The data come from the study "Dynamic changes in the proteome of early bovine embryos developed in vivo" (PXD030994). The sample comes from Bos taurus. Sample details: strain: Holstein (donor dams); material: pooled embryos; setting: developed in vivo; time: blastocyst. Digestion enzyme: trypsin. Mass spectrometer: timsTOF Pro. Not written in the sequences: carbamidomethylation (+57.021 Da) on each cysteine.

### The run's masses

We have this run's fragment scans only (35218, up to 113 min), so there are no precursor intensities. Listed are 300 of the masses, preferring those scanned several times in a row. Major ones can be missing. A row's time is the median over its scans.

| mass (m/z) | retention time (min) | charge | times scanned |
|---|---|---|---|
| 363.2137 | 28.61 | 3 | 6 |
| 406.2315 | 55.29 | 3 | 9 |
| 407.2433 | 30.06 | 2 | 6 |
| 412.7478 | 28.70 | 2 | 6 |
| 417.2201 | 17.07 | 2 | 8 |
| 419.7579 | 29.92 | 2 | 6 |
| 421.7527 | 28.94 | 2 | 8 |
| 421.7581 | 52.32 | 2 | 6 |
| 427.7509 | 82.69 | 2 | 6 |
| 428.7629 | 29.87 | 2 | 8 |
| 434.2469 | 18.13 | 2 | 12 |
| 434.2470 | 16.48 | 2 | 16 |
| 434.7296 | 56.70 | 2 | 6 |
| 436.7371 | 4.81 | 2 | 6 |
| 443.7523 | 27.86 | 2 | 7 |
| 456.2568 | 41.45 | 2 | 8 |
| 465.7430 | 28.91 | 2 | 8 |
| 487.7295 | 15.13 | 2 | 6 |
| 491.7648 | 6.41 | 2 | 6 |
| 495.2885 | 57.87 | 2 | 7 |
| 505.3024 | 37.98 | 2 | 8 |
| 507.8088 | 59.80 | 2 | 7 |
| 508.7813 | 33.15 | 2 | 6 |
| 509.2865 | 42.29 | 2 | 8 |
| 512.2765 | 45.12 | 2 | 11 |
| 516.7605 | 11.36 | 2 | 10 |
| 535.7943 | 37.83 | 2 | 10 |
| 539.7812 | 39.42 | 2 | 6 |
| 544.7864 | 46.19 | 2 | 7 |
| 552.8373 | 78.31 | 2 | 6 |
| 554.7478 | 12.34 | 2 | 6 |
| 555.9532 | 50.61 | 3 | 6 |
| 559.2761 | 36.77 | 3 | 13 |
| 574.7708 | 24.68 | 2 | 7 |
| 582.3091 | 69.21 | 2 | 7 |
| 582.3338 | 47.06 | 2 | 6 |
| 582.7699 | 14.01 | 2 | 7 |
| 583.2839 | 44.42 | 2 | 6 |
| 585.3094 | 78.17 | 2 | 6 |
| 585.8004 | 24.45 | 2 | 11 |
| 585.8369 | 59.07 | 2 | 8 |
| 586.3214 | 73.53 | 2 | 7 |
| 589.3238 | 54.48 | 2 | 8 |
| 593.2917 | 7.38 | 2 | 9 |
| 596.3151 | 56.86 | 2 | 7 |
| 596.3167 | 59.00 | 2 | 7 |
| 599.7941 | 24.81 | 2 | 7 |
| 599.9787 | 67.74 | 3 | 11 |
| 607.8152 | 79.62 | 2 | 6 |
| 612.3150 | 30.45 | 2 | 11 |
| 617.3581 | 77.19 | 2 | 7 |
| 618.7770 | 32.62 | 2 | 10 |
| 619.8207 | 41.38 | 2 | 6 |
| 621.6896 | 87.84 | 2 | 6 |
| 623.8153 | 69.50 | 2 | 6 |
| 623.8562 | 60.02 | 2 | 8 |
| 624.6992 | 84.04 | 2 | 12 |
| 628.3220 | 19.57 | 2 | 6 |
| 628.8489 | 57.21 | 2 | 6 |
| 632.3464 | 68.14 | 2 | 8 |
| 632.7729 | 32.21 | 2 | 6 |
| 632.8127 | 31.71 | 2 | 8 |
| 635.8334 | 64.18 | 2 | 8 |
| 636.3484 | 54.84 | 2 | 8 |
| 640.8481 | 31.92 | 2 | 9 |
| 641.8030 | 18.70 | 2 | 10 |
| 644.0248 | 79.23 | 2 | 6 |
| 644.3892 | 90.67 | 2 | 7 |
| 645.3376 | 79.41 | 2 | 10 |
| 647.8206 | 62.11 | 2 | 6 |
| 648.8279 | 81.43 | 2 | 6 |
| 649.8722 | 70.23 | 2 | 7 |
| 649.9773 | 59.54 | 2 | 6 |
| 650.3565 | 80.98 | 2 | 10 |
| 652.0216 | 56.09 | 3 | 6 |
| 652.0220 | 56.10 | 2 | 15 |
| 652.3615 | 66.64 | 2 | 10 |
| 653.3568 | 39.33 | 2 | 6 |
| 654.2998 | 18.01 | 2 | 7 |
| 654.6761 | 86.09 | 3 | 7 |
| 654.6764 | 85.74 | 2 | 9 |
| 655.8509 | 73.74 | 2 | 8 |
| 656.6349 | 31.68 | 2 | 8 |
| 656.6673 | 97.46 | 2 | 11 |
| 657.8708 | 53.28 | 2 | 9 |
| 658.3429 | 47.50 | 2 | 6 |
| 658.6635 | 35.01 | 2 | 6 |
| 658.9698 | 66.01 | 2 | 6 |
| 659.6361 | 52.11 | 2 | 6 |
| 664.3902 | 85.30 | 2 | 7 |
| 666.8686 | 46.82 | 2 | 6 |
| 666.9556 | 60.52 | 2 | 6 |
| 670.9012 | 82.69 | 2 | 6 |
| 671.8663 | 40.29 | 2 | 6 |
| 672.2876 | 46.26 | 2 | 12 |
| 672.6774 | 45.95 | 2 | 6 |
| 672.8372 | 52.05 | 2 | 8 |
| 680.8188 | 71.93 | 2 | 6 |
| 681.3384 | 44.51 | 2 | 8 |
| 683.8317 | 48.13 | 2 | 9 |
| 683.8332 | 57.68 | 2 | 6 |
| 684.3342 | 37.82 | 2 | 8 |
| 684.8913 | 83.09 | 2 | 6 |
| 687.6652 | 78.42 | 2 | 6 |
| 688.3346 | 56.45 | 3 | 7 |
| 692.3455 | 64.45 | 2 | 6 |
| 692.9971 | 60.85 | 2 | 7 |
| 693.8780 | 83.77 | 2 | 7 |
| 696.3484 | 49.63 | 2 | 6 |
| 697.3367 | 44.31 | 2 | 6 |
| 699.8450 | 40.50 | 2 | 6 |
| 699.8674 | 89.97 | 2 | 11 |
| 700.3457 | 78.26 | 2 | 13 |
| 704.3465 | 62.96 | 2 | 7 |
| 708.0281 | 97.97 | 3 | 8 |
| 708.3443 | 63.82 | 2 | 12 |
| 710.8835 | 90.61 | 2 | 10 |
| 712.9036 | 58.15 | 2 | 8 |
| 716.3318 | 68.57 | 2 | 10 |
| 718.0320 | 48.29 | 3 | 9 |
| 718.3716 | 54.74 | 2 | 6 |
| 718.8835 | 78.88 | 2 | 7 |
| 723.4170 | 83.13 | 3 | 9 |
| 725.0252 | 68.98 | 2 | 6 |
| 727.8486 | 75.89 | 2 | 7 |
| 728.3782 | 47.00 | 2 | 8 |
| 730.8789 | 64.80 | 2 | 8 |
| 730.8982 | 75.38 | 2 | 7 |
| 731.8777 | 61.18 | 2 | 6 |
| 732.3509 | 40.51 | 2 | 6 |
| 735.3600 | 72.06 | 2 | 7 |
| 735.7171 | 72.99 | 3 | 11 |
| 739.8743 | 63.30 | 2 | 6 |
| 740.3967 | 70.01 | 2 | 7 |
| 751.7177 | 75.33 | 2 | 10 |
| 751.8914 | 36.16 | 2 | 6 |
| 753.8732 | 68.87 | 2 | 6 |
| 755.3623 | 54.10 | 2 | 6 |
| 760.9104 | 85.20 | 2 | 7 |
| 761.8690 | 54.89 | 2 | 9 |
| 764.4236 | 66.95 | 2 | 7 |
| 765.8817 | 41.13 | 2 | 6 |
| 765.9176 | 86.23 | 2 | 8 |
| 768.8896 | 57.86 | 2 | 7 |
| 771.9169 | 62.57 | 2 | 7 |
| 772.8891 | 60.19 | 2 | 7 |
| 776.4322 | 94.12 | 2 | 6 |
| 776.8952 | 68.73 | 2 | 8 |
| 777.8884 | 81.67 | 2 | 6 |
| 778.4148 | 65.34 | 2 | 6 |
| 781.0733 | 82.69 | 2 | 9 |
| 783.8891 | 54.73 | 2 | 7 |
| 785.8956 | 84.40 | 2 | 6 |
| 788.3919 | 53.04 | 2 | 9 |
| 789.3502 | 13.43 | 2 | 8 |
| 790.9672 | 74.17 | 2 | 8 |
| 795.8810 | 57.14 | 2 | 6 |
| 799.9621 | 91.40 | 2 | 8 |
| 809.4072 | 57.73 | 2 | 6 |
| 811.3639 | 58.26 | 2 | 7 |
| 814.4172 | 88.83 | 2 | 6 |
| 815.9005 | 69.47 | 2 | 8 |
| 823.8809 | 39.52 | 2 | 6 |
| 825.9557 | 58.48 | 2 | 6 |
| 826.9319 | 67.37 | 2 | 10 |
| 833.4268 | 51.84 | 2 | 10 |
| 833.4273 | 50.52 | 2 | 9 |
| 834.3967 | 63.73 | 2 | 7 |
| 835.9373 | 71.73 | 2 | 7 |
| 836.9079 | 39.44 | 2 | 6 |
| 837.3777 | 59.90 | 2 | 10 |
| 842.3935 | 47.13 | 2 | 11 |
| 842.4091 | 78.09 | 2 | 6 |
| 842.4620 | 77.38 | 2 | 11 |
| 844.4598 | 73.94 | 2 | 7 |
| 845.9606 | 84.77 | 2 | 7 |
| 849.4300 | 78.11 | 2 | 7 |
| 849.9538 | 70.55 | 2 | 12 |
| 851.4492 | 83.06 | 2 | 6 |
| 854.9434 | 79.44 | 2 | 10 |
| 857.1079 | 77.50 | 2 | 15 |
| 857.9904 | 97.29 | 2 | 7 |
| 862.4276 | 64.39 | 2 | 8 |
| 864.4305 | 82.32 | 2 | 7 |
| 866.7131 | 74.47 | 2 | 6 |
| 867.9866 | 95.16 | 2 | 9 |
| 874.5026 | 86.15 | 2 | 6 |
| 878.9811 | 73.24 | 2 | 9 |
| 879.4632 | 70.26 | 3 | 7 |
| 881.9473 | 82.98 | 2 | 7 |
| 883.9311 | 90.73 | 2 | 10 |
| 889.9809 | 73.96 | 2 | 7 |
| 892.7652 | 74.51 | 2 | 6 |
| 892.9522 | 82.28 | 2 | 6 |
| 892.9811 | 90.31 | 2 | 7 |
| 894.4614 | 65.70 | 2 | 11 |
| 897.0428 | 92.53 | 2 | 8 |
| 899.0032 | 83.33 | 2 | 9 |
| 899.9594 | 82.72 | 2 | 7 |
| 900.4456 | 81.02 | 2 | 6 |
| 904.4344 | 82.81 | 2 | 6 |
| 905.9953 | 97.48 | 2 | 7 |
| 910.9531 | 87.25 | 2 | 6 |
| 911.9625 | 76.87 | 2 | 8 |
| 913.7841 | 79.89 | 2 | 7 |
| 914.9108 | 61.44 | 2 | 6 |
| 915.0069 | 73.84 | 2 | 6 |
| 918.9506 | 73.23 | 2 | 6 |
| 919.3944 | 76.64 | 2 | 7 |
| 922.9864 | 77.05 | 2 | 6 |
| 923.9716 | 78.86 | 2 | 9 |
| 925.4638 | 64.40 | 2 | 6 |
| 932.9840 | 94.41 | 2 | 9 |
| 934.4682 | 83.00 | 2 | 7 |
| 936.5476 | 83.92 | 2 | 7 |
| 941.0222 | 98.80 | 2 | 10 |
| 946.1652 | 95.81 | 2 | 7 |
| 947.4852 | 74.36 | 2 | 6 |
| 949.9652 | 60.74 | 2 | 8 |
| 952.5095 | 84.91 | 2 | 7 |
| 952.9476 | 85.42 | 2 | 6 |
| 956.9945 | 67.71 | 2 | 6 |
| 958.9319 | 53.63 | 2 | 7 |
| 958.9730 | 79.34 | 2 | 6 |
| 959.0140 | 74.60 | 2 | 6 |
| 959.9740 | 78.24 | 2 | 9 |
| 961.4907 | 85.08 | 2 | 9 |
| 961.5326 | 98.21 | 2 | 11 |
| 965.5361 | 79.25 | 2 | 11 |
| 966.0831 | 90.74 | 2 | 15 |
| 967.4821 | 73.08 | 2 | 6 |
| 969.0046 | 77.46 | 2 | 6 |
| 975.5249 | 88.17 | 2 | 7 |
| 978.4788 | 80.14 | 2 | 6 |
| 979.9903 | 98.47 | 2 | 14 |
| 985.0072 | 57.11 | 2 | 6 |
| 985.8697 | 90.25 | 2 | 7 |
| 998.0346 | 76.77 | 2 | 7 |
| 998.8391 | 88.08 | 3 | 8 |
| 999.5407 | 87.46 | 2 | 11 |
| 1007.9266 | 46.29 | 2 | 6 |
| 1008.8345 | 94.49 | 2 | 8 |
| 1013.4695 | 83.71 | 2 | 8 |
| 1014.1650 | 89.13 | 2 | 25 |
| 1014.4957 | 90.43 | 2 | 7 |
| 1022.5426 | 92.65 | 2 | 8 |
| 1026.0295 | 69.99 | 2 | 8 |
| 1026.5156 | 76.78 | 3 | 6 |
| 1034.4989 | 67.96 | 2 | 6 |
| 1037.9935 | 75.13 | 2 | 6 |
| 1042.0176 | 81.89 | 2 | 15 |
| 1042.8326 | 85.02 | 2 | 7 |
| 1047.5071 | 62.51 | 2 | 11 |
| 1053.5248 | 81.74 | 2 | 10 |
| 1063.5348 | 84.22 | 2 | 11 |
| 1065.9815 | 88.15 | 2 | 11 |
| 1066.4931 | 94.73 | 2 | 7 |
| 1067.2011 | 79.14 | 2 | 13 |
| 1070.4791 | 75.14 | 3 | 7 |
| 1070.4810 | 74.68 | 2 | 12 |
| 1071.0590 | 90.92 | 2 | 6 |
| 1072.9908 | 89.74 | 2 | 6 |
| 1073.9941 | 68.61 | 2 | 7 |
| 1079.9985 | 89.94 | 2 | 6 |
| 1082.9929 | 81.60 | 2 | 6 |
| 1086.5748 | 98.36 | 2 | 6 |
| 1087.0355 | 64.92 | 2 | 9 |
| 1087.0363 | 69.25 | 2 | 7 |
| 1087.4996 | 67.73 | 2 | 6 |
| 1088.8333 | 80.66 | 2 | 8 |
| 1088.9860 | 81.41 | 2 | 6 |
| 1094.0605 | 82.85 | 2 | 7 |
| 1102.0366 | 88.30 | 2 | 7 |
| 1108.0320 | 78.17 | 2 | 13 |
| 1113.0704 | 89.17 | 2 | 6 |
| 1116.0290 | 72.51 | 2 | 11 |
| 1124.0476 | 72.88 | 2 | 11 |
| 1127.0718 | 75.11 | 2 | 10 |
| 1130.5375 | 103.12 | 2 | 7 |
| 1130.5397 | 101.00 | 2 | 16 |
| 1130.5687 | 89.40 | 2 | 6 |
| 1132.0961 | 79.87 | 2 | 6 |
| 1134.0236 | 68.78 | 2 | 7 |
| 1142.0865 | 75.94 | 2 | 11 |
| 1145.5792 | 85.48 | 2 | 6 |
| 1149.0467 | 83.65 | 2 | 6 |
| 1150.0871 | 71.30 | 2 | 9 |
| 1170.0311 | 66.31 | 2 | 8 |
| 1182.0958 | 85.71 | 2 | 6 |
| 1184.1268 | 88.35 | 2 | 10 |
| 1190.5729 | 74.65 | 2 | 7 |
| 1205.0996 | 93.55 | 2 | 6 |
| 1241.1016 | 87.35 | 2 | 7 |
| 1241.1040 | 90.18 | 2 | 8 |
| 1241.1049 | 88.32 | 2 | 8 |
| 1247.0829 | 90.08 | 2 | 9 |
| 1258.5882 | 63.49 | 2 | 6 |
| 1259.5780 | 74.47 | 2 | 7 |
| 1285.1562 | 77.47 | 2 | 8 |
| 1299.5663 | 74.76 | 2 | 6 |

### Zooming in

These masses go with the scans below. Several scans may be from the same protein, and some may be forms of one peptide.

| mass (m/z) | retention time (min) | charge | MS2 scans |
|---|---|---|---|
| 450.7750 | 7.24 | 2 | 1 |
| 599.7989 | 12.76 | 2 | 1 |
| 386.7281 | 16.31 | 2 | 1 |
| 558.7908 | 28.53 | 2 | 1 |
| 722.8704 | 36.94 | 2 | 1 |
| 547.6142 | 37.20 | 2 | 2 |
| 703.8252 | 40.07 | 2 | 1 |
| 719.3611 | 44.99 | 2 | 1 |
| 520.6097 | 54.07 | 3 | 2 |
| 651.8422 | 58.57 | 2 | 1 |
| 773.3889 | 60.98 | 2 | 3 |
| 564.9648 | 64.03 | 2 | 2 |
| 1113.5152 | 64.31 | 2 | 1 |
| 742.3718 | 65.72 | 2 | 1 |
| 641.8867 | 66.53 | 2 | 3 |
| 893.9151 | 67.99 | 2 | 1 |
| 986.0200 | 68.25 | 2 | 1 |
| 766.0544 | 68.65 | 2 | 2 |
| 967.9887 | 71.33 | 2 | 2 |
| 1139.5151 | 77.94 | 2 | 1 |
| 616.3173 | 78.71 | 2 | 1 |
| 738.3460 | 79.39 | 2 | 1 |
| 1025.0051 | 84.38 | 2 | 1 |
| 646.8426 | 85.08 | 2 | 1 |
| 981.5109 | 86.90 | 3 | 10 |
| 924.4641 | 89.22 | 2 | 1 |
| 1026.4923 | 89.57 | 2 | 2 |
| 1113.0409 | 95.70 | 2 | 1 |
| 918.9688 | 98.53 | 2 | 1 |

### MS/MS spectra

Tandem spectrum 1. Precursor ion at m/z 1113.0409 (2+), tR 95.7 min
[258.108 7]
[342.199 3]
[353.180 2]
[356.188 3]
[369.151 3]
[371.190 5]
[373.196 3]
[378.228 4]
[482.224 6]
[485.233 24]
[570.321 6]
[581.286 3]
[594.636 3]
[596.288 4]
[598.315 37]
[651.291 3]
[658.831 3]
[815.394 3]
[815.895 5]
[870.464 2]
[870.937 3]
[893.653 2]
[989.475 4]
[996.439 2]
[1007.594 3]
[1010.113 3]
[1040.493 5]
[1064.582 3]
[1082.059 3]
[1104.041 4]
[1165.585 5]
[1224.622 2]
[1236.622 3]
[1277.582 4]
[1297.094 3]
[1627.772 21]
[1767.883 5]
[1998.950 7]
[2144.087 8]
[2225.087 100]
Peptide candidates:
1. VQQELPFM[Oxidation]ATENIIM[Oxidation]AMVK	50%
2. VQQELPFM[Oxidation]ATENIIMAM[Oxidation]VK	40%
Labelled peaks (best match): precursor 2225.087, b5 598.315, b4 485.233, y14 1627.772, a5 570.321, y10 1165.585, int QEL 371.190, precursor-H2O²⁺ 1104.041, b8 989.475, b5-NH3 581.286, b3 356.188, y11 1236.622, y15²⁺ 870.937, int QEL-H2O 353.180

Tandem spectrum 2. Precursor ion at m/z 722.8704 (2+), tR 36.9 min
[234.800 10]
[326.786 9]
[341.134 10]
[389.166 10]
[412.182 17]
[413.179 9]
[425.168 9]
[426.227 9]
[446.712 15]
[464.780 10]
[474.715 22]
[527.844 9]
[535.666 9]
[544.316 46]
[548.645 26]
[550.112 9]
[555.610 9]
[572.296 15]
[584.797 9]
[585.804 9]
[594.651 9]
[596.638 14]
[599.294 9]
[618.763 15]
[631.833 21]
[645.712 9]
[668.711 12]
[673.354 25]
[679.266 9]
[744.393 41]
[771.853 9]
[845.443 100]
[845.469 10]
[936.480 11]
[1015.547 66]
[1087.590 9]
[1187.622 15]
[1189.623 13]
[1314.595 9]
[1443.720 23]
Peptide candidates:
1. EQTAGLTAELQQR	99%
Labelled peaks: y7 845.443, y9 1015.547, y4 544.316, y6 744.393, y5 673.354, b4-H2O 412.182, y11 1187.622, y11-NH3²⁺ 585.804

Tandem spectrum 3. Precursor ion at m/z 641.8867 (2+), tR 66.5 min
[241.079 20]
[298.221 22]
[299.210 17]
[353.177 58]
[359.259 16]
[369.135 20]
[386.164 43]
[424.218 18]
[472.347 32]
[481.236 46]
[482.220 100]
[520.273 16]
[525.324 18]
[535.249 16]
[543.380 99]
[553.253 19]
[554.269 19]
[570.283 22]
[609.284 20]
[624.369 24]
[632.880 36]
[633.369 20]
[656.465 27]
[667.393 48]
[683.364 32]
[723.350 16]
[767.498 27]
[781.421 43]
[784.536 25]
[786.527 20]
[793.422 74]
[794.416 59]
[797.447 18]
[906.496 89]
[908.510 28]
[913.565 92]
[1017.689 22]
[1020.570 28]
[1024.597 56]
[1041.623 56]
Peptide candidates:
1. QLQEQIALLVK	99%
Labelled peaks: b4-NH3 482.220, y5 543.380, y8 913.565, b8-H2O 906.496, b7-H2O 793.422, b3-NH3 353.177, y9-NH3 1024.597, y9 1041.623, b4-H2O 481.236, int QEQ 386.164, precursor-H2O²⁺ 632.880, y4 472.347, b9-NH3 1020.570, y7-NH3 767.498, y6 656.465, y7 784.536, b5-H2O 609.284, precursor-NH3²⁺ 633.369, y3 359.259, b6-NH3 723.350

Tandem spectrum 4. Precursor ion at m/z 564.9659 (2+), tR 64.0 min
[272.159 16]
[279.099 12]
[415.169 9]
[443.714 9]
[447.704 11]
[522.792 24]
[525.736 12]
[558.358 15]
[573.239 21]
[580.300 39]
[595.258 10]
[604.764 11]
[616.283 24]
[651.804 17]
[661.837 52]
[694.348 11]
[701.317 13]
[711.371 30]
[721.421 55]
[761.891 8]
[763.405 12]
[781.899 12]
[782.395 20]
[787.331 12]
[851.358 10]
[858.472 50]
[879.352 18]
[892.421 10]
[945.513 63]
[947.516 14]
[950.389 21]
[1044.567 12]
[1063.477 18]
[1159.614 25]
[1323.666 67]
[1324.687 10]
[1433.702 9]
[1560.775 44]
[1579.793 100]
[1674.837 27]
Peptide candidates: unassigned

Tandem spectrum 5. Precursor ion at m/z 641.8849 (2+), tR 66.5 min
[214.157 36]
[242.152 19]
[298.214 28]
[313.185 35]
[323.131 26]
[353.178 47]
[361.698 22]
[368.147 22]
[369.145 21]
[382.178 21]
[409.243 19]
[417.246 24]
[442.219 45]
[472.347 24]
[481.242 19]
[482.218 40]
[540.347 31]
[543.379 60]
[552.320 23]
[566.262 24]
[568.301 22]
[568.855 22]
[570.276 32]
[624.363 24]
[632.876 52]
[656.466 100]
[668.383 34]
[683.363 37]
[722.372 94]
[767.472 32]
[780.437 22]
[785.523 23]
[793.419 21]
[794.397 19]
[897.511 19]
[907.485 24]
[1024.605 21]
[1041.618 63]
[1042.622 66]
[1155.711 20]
Same precursor as scan 3 and at about the same time. The peaks in common include that scan's y4, y5, y6 and y9.
Peptide candidates:
1. QLQEQIALLVK	90%
Labelled peaks: y6 656.466, b6-H2O 722.372, y9 isotope 1042.622, y9 1041.618, y5 543.379, precursor-H2O²⁺ 632.876, b3-NH3 353.178, b4-NH3 482.218, a2 214.157, int QIA 313.185, y4 472.347, b8-NH3 907.485, y10-H2O²⁺ 568.855, y9-NH3 1024.605, b7-H2O 793.419, b4-H2O 481.242, b7-NH3 794.397, b2 242.152

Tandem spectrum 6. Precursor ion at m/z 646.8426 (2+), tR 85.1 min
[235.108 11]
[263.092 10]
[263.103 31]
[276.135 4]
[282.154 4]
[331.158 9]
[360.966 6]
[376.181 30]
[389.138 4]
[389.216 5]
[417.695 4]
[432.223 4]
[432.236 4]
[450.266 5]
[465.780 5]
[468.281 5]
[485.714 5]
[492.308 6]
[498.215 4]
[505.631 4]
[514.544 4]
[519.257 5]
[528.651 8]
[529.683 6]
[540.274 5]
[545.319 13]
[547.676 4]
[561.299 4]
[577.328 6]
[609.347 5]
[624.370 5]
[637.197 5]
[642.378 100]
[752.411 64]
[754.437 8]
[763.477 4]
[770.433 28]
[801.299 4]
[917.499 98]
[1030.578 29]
Peptide candidates:
1. DFIFQPLDGLK	99%
Labelled peaks: y6 642.378, y8 917.499, y7-H2O 752.411, b2 263.103, b3 376.181, y9 1030.578, y7 770.433, y5 545.319, a2 235.108, y6-H2O 624.370, int IFQ 389.216, y4 432.236

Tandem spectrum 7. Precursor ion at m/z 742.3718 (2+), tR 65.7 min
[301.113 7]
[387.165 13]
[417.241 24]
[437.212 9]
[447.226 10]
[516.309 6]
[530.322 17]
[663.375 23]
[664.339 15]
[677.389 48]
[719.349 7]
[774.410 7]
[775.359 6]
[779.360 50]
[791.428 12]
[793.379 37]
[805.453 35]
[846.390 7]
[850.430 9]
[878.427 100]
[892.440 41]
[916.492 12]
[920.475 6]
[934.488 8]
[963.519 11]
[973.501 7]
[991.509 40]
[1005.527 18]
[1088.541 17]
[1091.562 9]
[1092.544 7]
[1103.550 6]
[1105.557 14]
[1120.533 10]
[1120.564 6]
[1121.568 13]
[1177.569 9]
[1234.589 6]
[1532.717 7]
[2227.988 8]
Peptide candidates: no reliable match

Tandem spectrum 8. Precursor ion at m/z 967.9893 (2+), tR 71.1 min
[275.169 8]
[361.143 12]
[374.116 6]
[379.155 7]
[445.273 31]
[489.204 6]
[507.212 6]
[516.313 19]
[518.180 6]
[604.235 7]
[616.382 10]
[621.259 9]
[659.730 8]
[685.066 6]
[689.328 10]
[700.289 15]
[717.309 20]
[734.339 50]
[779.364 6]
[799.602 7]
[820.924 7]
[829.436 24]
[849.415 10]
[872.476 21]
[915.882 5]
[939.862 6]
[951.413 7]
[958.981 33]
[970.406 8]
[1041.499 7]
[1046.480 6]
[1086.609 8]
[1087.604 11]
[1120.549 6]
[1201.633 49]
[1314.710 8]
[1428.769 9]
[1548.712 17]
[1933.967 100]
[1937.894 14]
Peptide candidates:
1. NYTQNIDTLEQVAGIQK	99%
Labelled peaks: b6 734.339, y11 1201.633, precursor-H2O²⁺ 958.981, y4 445.273, y15²⁺ 829.436, y8 872.476, b6-NH3 717.309, y5 516.313, b3-H2O 361.143, y10 isotope 1087.604, y13 1428.769, b5 621.259, y10 1086.609, y2 275.169, y12 1314.710, y15-NH3²⁺ 820.924, b3 379.155, b5-NH3 604.235, b4-H2O 489.204, b4 507.212, b9-NH3 1046.480

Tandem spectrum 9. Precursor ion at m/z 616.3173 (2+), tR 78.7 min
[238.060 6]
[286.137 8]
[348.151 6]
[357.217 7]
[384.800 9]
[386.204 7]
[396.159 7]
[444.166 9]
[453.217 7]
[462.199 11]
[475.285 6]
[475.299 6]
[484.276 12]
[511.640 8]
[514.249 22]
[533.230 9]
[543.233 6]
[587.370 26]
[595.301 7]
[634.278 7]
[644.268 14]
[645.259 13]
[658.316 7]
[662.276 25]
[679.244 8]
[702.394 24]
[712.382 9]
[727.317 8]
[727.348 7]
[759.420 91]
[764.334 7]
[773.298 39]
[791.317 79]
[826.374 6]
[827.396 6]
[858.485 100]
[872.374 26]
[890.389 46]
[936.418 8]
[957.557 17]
Peptide candidates: unassigned

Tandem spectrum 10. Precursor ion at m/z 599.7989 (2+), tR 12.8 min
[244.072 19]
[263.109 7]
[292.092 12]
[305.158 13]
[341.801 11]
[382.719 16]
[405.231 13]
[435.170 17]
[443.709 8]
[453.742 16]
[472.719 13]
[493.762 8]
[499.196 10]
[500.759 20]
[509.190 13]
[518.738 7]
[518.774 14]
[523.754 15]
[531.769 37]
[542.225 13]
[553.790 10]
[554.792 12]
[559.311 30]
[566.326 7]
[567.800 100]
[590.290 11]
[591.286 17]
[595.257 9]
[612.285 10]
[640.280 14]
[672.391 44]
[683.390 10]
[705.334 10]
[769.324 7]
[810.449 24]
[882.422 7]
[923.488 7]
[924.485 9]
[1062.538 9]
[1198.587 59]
Peptide candidates:
1. M[Oxidation]QNHLELAAR	99%
Labelled peaks: precursor-CH4SO²⁺ 567.800, precursor 1198.587, y6 672.391, y5 559.311, precursor-NH3²⁺ 591.286, y8-NH3²⁺ 453.742, b5 640.280, y7²⁺ 405.231, b4-H2O 509.190, a5 612.285, y8 923.488, b6 769.324, b7 882.422

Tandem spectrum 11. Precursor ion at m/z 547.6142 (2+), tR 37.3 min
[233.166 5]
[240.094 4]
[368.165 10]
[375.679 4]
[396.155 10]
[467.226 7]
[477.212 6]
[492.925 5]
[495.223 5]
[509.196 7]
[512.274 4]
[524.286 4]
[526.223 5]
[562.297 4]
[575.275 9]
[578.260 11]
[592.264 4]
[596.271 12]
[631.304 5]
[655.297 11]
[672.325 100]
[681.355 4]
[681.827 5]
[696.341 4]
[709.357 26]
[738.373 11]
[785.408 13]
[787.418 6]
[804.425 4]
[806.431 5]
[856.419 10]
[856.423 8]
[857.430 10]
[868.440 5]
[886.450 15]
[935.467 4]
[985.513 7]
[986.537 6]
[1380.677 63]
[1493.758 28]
Peptide candidates: none found

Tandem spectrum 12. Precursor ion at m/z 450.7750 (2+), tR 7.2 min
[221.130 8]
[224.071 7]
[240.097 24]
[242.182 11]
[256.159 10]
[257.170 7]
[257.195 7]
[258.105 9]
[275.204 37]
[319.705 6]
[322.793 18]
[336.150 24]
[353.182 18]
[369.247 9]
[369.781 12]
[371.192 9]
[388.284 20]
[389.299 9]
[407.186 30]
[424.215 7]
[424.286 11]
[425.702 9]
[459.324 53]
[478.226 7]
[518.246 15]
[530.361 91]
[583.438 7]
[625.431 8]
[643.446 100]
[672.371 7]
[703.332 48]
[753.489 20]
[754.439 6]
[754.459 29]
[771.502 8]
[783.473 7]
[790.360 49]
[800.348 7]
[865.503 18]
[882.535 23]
Peptide candidates:
1. EQLAALKK	99%
Labelled peaks: y6 643.446, y5 530.361, y4 459.324, y2 275.204, b2-H2O 240.097, y3 388.284, b3-H2O 353.182, int LK 242.182, b2 258.105, b3 371.192, int LAAL 369.247, y7 771.502, y2-H2O 257.195, y5-NH3²⁺ 257.170, b4-H2O 424.215, b7 754.439

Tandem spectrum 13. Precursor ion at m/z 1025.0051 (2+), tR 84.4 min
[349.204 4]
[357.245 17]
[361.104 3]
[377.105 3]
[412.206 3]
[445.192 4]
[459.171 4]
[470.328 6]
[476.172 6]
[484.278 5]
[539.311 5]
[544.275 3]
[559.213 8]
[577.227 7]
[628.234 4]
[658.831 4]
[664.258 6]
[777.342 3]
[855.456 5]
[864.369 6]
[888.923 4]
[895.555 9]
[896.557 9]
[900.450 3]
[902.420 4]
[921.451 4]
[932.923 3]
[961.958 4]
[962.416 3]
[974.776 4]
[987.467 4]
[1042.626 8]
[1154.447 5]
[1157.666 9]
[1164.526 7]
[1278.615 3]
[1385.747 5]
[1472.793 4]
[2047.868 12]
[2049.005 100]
Peptide candidates:
1. ECSVTSDLDFPTQVIPLK	90%
Labelled peaks: precursor 2049.005, y3 357.245, y10 1157.666, y8 isotope 896.557, y8 895.555, y9 1042.626, b5-H2O 559.213, b5 577.227, b4 476.172, b6 664.258, y4 470.328, b10 1154.447, y12 1385.747, y13 1472.793, b3 377.105

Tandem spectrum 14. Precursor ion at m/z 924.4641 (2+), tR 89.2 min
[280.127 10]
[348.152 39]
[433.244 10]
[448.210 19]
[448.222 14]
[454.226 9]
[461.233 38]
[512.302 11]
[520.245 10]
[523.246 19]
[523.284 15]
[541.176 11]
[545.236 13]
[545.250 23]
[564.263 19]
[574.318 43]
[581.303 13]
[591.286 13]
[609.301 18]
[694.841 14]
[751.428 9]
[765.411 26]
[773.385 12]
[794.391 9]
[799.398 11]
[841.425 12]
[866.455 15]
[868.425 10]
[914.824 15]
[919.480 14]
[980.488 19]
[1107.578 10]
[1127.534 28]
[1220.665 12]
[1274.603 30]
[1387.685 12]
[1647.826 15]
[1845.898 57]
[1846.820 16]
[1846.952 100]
Peptide candidates:
1. AEFLIFM[Oxidation]NTELGAFTK	99%
Labelled peaks: b5 574.318, b3 348.152, b4 461.233, y11 1274.603, y10 1127.534, y7 765.411, y9 980.488, y10²⁺ 564.263, y5 523.284, y8 866.455, y14 1647.826, y12 1387.685, b7 868.425, a4 433.244

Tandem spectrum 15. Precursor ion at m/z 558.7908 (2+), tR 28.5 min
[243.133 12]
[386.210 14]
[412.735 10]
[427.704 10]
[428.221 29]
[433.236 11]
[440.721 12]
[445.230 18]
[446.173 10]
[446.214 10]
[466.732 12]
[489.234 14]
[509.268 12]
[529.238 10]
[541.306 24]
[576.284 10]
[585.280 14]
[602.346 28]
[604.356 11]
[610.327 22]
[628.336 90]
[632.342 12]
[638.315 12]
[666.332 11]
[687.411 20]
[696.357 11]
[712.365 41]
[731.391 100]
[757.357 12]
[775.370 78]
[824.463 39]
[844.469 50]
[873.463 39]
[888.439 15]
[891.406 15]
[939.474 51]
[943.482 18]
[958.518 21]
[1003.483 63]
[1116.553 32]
Peptide candidates:
1. IDLM[Oxidation]SISGHK	90%
Labelled peaks: y6 628.336, y7 775.370, y9 1003.483, y4 428.221, y5 541.306, y6-H2O 610.327, b4 489.234, y7-H2O 757.357
Probable co-eluting peptide: SANIEAVDVAK (2+, m/z 558.79): y6 602.346, y7 731.391, y8 844.469, y9 958.518

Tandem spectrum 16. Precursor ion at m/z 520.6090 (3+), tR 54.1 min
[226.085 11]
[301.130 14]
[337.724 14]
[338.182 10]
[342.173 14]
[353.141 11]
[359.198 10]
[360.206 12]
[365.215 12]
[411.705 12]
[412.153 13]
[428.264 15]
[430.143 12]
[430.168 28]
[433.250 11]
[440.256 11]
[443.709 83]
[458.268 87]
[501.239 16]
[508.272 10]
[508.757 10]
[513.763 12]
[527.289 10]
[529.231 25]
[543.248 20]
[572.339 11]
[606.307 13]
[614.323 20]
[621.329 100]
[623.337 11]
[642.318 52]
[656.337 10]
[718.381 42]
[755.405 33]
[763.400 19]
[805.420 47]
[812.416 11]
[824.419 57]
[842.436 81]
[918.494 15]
Peptide candidates:
1. VEYHLLSPYVSPR	99%
Labelled peaks: y5 621.329, y4 458.268, b7 842.436, b7-H2O 824.419, b5 642.318, y7 805.420, y6 718.381, b6 755.405, int EYH 430.168, b4 529.231, a5 614.323, int EYHL 543.248, a4 501.239, y8 918.494, y3-NH3 342.173, y4-H2O 440.256, int YHLL 527.289, y3 359.198

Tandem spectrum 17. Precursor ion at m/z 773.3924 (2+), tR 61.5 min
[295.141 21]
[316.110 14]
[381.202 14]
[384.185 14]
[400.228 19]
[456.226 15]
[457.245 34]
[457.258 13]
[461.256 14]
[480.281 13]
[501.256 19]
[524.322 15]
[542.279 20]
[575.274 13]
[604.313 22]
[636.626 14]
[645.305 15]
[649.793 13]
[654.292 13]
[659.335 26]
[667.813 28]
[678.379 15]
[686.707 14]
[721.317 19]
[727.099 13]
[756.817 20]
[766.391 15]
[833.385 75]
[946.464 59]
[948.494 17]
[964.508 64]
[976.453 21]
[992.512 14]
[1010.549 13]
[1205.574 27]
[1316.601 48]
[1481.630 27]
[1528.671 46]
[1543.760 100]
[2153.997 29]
Peptide candidates:
1. LVQQMLNDFGPQR	99%
Labelled peaks: y7 833.385, y8 946.464, y11-NH3 1316.601, y10 1205.574, y5 604.313, y3 400.228, y4 457.258

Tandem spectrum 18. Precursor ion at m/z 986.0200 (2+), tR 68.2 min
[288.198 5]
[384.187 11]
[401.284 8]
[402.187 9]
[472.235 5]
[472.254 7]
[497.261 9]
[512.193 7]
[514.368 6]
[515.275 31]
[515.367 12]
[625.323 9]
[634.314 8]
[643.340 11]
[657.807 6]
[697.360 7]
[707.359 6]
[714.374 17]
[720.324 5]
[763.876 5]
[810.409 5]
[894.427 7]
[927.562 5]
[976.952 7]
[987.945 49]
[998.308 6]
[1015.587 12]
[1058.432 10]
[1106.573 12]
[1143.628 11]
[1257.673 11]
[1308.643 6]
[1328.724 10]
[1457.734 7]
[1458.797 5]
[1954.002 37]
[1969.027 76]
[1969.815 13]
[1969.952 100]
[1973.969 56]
Peptide candidates:
1. ATQTLQANESANDILILR	90%
Labelled peaks: b5 515.275, b7 714.374, b4-H2O 384.187, b6 643.340, y10 1143.628, y11 1257.673, y12 1328.724, b5-H2O 497.261, b6-H2O 625.323, y3 401.284, b7-NH3 697.360, y4 514.368, y8 927.562, b8-H2O 810.409, y2 288.198

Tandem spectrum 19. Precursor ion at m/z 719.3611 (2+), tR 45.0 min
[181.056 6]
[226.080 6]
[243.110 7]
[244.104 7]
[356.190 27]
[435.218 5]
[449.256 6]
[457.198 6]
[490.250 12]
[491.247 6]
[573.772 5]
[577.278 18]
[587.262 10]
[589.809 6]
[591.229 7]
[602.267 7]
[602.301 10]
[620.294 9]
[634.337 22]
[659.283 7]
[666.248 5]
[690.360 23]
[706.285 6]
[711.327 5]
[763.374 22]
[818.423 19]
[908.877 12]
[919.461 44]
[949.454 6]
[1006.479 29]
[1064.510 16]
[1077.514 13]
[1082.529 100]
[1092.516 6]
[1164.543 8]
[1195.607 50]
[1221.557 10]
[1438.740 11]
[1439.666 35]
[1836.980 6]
Peptide candidates:
1. NQIYTQLSEVDK	99%
Labelled peaks: y9 1082.529, y10 1195.607, y8 919.461, b3 356.190, y6 690.360, y7 818.423, y5 577.278, y9-H2O 1064.510, b9 1077.514, y4 490.250, b5-H2O 602.301, b5 620.294, b2 243.110, b2-NH3 226.080, y10-NH3²⁺ 589.809
Probable co-eluting peptide: FAGSAGWEGTESLK (2+, m/z 720.34): y6 634.337, y7 763.374, y8 949.454, y9 1006.479, y11 1164.543

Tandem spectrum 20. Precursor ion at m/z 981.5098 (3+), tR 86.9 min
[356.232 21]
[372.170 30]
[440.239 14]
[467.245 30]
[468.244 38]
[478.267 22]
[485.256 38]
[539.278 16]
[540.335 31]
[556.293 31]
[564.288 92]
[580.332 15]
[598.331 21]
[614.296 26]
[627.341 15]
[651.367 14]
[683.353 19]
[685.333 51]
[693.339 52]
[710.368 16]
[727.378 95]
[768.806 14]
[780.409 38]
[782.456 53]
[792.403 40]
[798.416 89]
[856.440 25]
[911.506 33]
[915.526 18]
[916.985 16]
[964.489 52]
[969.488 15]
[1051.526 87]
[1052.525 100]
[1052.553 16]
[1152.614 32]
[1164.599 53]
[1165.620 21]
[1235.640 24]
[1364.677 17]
Peptide candidates: unidentified
Several fragments fit a peptide of similar m/z: ELLELEALSTAVESTGTAK (2+, m/z 981.51): y7 693.339, b8 911.506, y10 964.489, y11 1051.526, y13 1235.640

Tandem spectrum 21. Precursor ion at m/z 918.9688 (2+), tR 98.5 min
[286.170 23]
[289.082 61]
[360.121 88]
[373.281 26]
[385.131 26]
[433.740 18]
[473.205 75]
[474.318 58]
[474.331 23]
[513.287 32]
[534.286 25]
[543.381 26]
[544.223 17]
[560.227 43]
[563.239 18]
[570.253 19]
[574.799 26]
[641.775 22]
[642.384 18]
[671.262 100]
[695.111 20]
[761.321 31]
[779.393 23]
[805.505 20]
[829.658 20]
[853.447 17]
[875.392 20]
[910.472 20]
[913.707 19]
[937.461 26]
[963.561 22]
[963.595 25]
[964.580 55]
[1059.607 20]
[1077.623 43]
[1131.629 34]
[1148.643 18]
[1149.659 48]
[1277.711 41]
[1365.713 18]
Peptide candidates:
1. [Acetyl]-MDALSEANGTFALTLLK	99%
Labelled peaks: b6-H2O 671.262, b3 360.121, b4 473.205, b2 289.082, y10 1077.623, b5 560.227, y12 1277.711, y11-NH3 1131.629, y3 373.281, y9 963.595, y4 474.331, precursor-NH3²⁺ 910.472, y10-H2O 1059.607, y7 805.505

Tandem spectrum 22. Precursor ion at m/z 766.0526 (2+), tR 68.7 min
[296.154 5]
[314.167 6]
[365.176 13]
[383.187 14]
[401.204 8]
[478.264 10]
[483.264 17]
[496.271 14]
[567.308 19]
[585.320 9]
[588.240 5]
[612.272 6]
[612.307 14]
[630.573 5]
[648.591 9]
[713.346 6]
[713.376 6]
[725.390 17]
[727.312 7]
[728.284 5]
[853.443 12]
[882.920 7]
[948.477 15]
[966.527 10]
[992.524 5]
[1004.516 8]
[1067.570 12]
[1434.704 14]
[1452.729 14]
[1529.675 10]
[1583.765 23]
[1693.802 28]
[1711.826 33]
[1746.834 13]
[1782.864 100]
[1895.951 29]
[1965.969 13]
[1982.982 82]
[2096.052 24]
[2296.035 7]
Peptide candidates: not identified

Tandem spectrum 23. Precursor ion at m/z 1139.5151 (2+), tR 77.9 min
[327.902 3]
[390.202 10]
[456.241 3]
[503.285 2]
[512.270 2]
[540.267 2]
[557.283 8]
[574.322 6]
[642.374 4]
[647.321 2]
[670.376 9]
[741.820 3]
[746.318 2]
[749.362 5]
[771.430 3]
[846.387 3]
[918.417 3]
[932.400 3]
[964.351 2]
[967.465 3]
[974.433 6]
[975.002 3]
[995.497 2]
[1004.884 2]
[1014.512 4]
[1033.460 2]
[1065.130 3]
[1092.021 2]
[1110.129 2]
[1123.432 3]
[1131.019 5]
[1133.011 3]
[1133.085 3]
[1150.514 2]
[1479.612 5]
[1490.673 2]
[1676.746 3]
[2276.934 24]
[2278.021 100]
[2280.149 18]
Peptide candidates:
1. TLDQVLEDVDQCCQALSQR	90%
Labelled peaks: precursor 2278.021, y3 390.202, b6 670.376, b5 557.283, y5 574.322, y12 1479.612, a6 642.374, y9 1150.514, y4 503.285, b5-NH3 540.267, b9-H2O 995.497

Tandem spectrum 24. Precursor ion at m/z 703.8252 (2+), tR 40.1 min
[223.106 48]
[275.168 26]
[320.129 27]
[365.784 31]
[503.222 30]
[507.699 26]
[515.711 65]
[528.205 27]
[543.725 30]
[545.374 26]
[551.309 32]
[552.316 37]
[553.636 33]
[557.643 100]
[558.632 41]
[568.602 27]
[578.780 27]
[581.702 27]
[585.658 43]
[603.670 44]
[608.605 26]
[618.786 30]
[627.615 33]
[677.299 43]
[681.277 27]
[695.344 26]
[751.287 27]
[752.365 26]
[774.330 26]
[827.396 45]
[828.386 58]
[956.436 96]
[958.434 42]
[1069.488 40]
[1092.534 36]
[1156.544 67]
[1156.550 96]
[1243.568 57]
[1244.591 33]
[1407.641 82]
Peptide candidates:
1. YSSLEM[Oxidation]EYLQK	99%
Labelled peaks: y7 956.436, y9 1156.550, y10 1243.568, a2 223.106, y6 827.396, y4 551.309, b3-H2O 320.129, y9²⁺ 578.780, y2 275.168

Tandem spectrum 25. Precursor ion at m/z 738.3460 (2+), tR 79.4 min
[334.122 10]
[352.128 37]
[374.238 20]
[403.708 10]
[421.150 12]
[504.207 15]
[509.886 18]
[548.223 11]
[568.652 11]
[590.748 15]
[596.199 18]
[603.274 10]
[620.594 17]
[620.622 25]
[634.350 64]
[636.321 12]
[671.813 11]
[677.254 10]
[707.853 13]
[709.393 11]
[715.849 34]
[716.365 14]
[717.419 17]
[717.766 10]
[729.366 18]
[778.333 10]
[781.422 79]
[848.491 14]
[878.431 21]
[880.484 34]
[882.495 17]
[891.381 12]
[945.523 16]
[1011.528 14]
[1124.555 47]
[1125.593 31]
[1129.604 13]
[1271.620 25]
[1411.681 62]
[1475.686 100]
Peptide candidates:
1. M[Oxidation]GFDEVFM[Oxidation]INLK	99%
Labelled peaks: precursor 1475.686, y6 781.422, y5 634.350, y9 1124.555, b3 352.128, y7 880.484, y10 1271.620, y3 374.238, b5 596.199, y6-CH4SO 717.419, y10²⁺ 636.321, b6-H2O 677.254, b3-H2O 334.122, b7-CH4SO 778.333

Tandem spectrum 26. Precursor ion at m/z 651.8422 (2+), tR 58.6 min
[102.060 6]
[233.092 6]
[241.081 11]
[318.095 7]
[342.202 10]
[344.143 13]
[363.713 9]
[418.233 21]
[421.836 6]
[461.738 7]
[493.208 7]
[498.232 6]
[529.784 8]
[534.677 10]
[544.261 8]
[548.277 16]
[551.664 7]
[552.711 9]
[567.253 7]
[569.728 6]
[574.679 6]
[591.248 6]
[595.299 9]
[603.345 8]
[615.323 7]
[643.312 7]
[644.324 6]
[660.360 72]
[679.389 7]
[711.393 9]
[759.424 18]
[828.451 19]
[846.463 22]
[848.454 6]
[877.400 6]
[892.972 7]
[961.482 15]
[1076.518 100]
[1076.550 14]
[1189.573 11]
Peptide candidates:
1. ILDDSVLEGVSR	99%
Labelled peaks: y10 1076.518, y6 660.360, y8 846.463, y4 418.233, y8-H2O 828.451, y7 759.424, y9 961.482, int LDD 344.143, y11 1189.573, b3 342.202, y11²⁺ 595.299, b5 544.261, a6 615.323, b6 643.312

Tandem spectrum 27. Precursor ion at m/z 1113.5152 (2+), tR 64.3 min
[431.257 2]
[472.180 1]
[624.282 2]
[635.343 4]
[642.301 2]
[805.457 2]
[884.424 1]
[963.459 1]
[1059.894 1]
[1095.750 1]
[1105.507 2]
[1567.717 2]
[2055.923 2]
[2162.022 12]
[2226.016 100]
Peptide candidates:
1. GIGM[Oxidation]GNLGPAGM[Dioxidation]GMEGIGFGINK	20%
2. GIGM[Oxidation]GNLGPAGMGM[Dioxidation]EGIGFGINK	20%
Labelled peaks (best match): precursor 2226.016, y6 635.343, y11-NH3 1105.507, y4 431.257, y16 1567.717, b7-NH3 642.301, y21 2055.923, y8 805.457, b10 884.424

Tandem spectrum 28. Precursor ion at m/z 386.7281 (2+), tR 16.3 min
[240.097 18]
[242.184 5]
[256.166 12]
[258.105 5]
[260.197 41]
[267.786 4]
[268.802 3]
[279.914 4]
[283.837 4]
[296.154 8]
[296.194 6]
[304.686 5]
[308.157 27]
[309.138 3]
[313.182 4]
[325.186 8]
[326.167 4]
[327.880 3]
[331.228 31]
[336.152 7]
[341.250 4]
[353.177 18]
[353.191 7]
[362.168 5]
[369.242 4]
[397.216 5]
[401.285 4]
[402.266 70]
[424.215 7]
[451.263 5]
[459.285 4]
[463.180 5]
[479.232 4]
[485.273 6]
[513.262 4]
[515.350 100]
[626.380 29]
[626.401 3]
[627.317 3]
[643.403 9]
Compared with scan 12, this peptide measures about 128.09 Da lighter. Recurring here: that scan's b2. Shifted by that mass: scan 12's y3 to 260.197 (y2 here), y4 to 331.228 (y3 here), y5 to 402.266 (y4 here), y6 to 515.350 (y5 here), y7 to 643.403 (y6 here).
Peptide candidates:
1. EQLAALK	99%
Labelled peaks: y5 515.350, y4 402.266, y2 260.197, y3 331.228, y6-NH3 626.380, b3-H2O 353.177, b2-H2O 240.097, y6 643.403, b4-H2O 424.215, b2 258.105, y2-H2O 242.184, int LAAL 369.242, b5 513.262, int QLA 313.182

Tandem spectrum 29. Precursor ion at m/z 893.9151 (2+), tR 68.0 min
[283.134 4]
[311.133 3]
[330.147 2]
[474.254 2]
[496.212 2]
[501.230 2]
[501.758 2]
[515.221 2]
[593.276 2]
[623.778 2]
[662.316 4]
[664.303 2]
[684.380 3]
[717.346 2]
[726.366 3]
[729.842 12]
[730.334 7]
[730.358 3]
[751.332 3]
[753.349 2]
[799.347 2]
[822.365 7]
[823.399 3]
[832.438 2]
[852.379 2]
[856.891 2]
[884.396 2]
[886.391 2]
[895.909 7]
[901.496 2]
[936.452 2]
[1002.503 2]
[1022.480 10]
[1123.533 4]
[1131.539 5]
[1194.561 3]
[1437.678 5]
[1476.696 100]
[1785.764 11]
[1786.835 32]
Peptide candidates:
1. FYPGQATSLAENFADR	90%
Labelled peaks: y14 1476.696, y14-H2O²⁺ 729.842, y9 1022.480, y7 822.365, y14-NH3²⁺ 730.334, y10 1123.533, y11 1194.561, b2 311.133, y6 751.332, b8 852.379, b6 664.303

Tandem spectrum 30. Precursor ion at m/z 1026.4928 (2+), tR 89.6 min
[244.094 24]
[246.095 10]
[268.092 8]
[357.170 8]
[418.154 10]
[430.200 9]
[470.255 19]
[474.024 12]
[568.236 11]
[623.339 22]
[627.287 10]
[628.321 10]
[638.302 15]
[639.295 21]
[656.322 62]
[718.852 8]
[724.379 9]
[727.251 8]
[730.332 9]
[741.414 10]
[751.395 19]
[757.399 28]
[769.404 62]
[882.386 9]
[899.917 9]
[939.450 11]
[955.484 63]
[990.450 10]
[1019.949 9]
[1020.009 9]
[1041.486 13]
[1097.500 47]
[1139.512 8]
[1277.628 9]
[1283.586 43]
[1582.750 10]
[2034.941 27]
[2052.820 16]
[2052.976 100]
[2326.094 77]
Peptide candidates:
1. ENIIDAIWGSESNYEAIK	90%
Labelled peaks: b8 955.484, b6 656.322, b7 769.404, y10 1097.500, y11 1283.586, b2 244.094, y5 623.339, b6-NH3 639.295, b4 470.255, b7-H2O 751.395, b6-H2O 638.302, int SESN 418.154, a7 741.414, y14 1582.750, b3 357.170

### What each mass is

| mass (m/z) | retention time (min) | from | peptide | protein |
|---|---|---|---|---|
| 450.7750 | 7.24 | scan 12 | EQLAALKK | ATP5IF1 |
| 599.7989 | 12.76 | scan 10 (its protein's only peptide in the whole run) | M[Oxidation]QNHLELAAR | OXA1L (rests on one peptide) |
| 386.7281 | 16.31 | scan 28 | EQLAALK | ATP5IF1 |
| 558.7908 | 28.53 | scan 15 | IDLM[Oxidation]SISGHK | NFS1 |
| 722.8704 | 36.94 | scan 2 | EQTAGLTAELQQR | GRIPAP1 |
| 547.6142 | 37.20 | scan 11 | unlabelled | - |
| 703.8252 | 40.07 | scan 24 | YSSLEM[Oxidation]EYLQK | NUP133 |
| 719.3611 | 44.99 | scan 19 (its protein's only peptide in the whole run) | NQIYTQLSEVDK | MIA2 (rests on one peptide) |
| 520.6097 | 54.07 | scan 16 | VEYHLLSPYVSPR | TFRC |
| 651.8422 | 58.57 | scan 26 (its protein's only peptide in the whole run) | ILDDSVLEGVSR | ZDHHC6 (rests on one peptide) |
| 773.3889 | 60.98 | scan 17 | LVQQMLNDFGPQR | UROD |
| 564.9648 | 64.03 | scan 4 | unlabelled | - |
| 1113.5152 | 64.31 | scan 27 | GIGM[Oxidation]GNLGPAGM[Dioxidation]GMEGIGFGINK (only a guess) | HNRNPM, if the peptide is right |
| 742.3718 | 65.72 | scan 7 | unlabelled | - |
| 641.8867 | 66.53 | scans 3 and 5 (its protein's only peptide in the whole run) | QLQEQIALLVK | CDC25C (rests on one peptide) |
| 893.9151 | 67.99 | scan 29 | FYPGQATSLAENFADR | BCS1L |
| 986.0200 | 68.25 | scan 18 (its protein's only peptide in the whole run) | ATQTLQANESANDILILR | MIDEAS (rests on one peptide) |
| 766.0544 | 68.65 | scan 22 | unlabelled | - |
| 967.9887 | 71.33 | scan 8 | NYTQNIDTLEQVAGIQK | SIRT1 |
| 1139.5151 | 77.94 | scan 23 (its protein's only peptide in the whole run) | TLDQVLEDVDQCCQALSQR | MTX2 (rests on one peptide) |
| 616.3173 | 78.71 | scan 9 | unlabelled | - |
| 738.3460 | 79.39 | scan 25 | M[Oxidation]GFDEVFM[Oxidation]INLK | COLGALT1 |
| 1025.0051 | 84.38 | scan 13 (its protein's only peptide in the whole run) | ECSVTSDLDFPTQVIPLK | EZH2 (rests on one peptide) |
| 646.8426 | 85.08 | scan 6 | DFIFQPLDGLK | DLGAP5 |
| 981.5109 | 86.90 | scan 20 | unlabelled | - |
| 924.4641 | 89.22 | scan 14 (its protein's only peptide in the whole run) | AEFLIFM[Oxidation]NTELGAFTK | S100A11 (rests on one peptide) |
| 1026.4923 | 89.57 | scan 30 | ENIIDAIWGSESNYEAIK | NUP133 |
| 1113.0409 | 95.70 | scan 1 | VQQELPFM[Oxidation]ATENIIM[Oxidation]AMVK (site uncertain) | ADSL |
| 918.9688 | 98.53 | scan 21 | [Acetyl]-MDALSEANGTFALTLLK | SERPINB6 |

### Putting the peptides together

- Scans 12 and 28: 2 peptides of ATPase inhibitor, mitochondrial (ATP5IF1, P01096). These scans cover residues 65-72 of its 109 residues.
- Scans 24 and 30: 2 peptides of Nuclear pore complex protein Nup133 (NUP133, F1MM55). These scans cover residues 318-335 and 851-861 of its 1175 residues.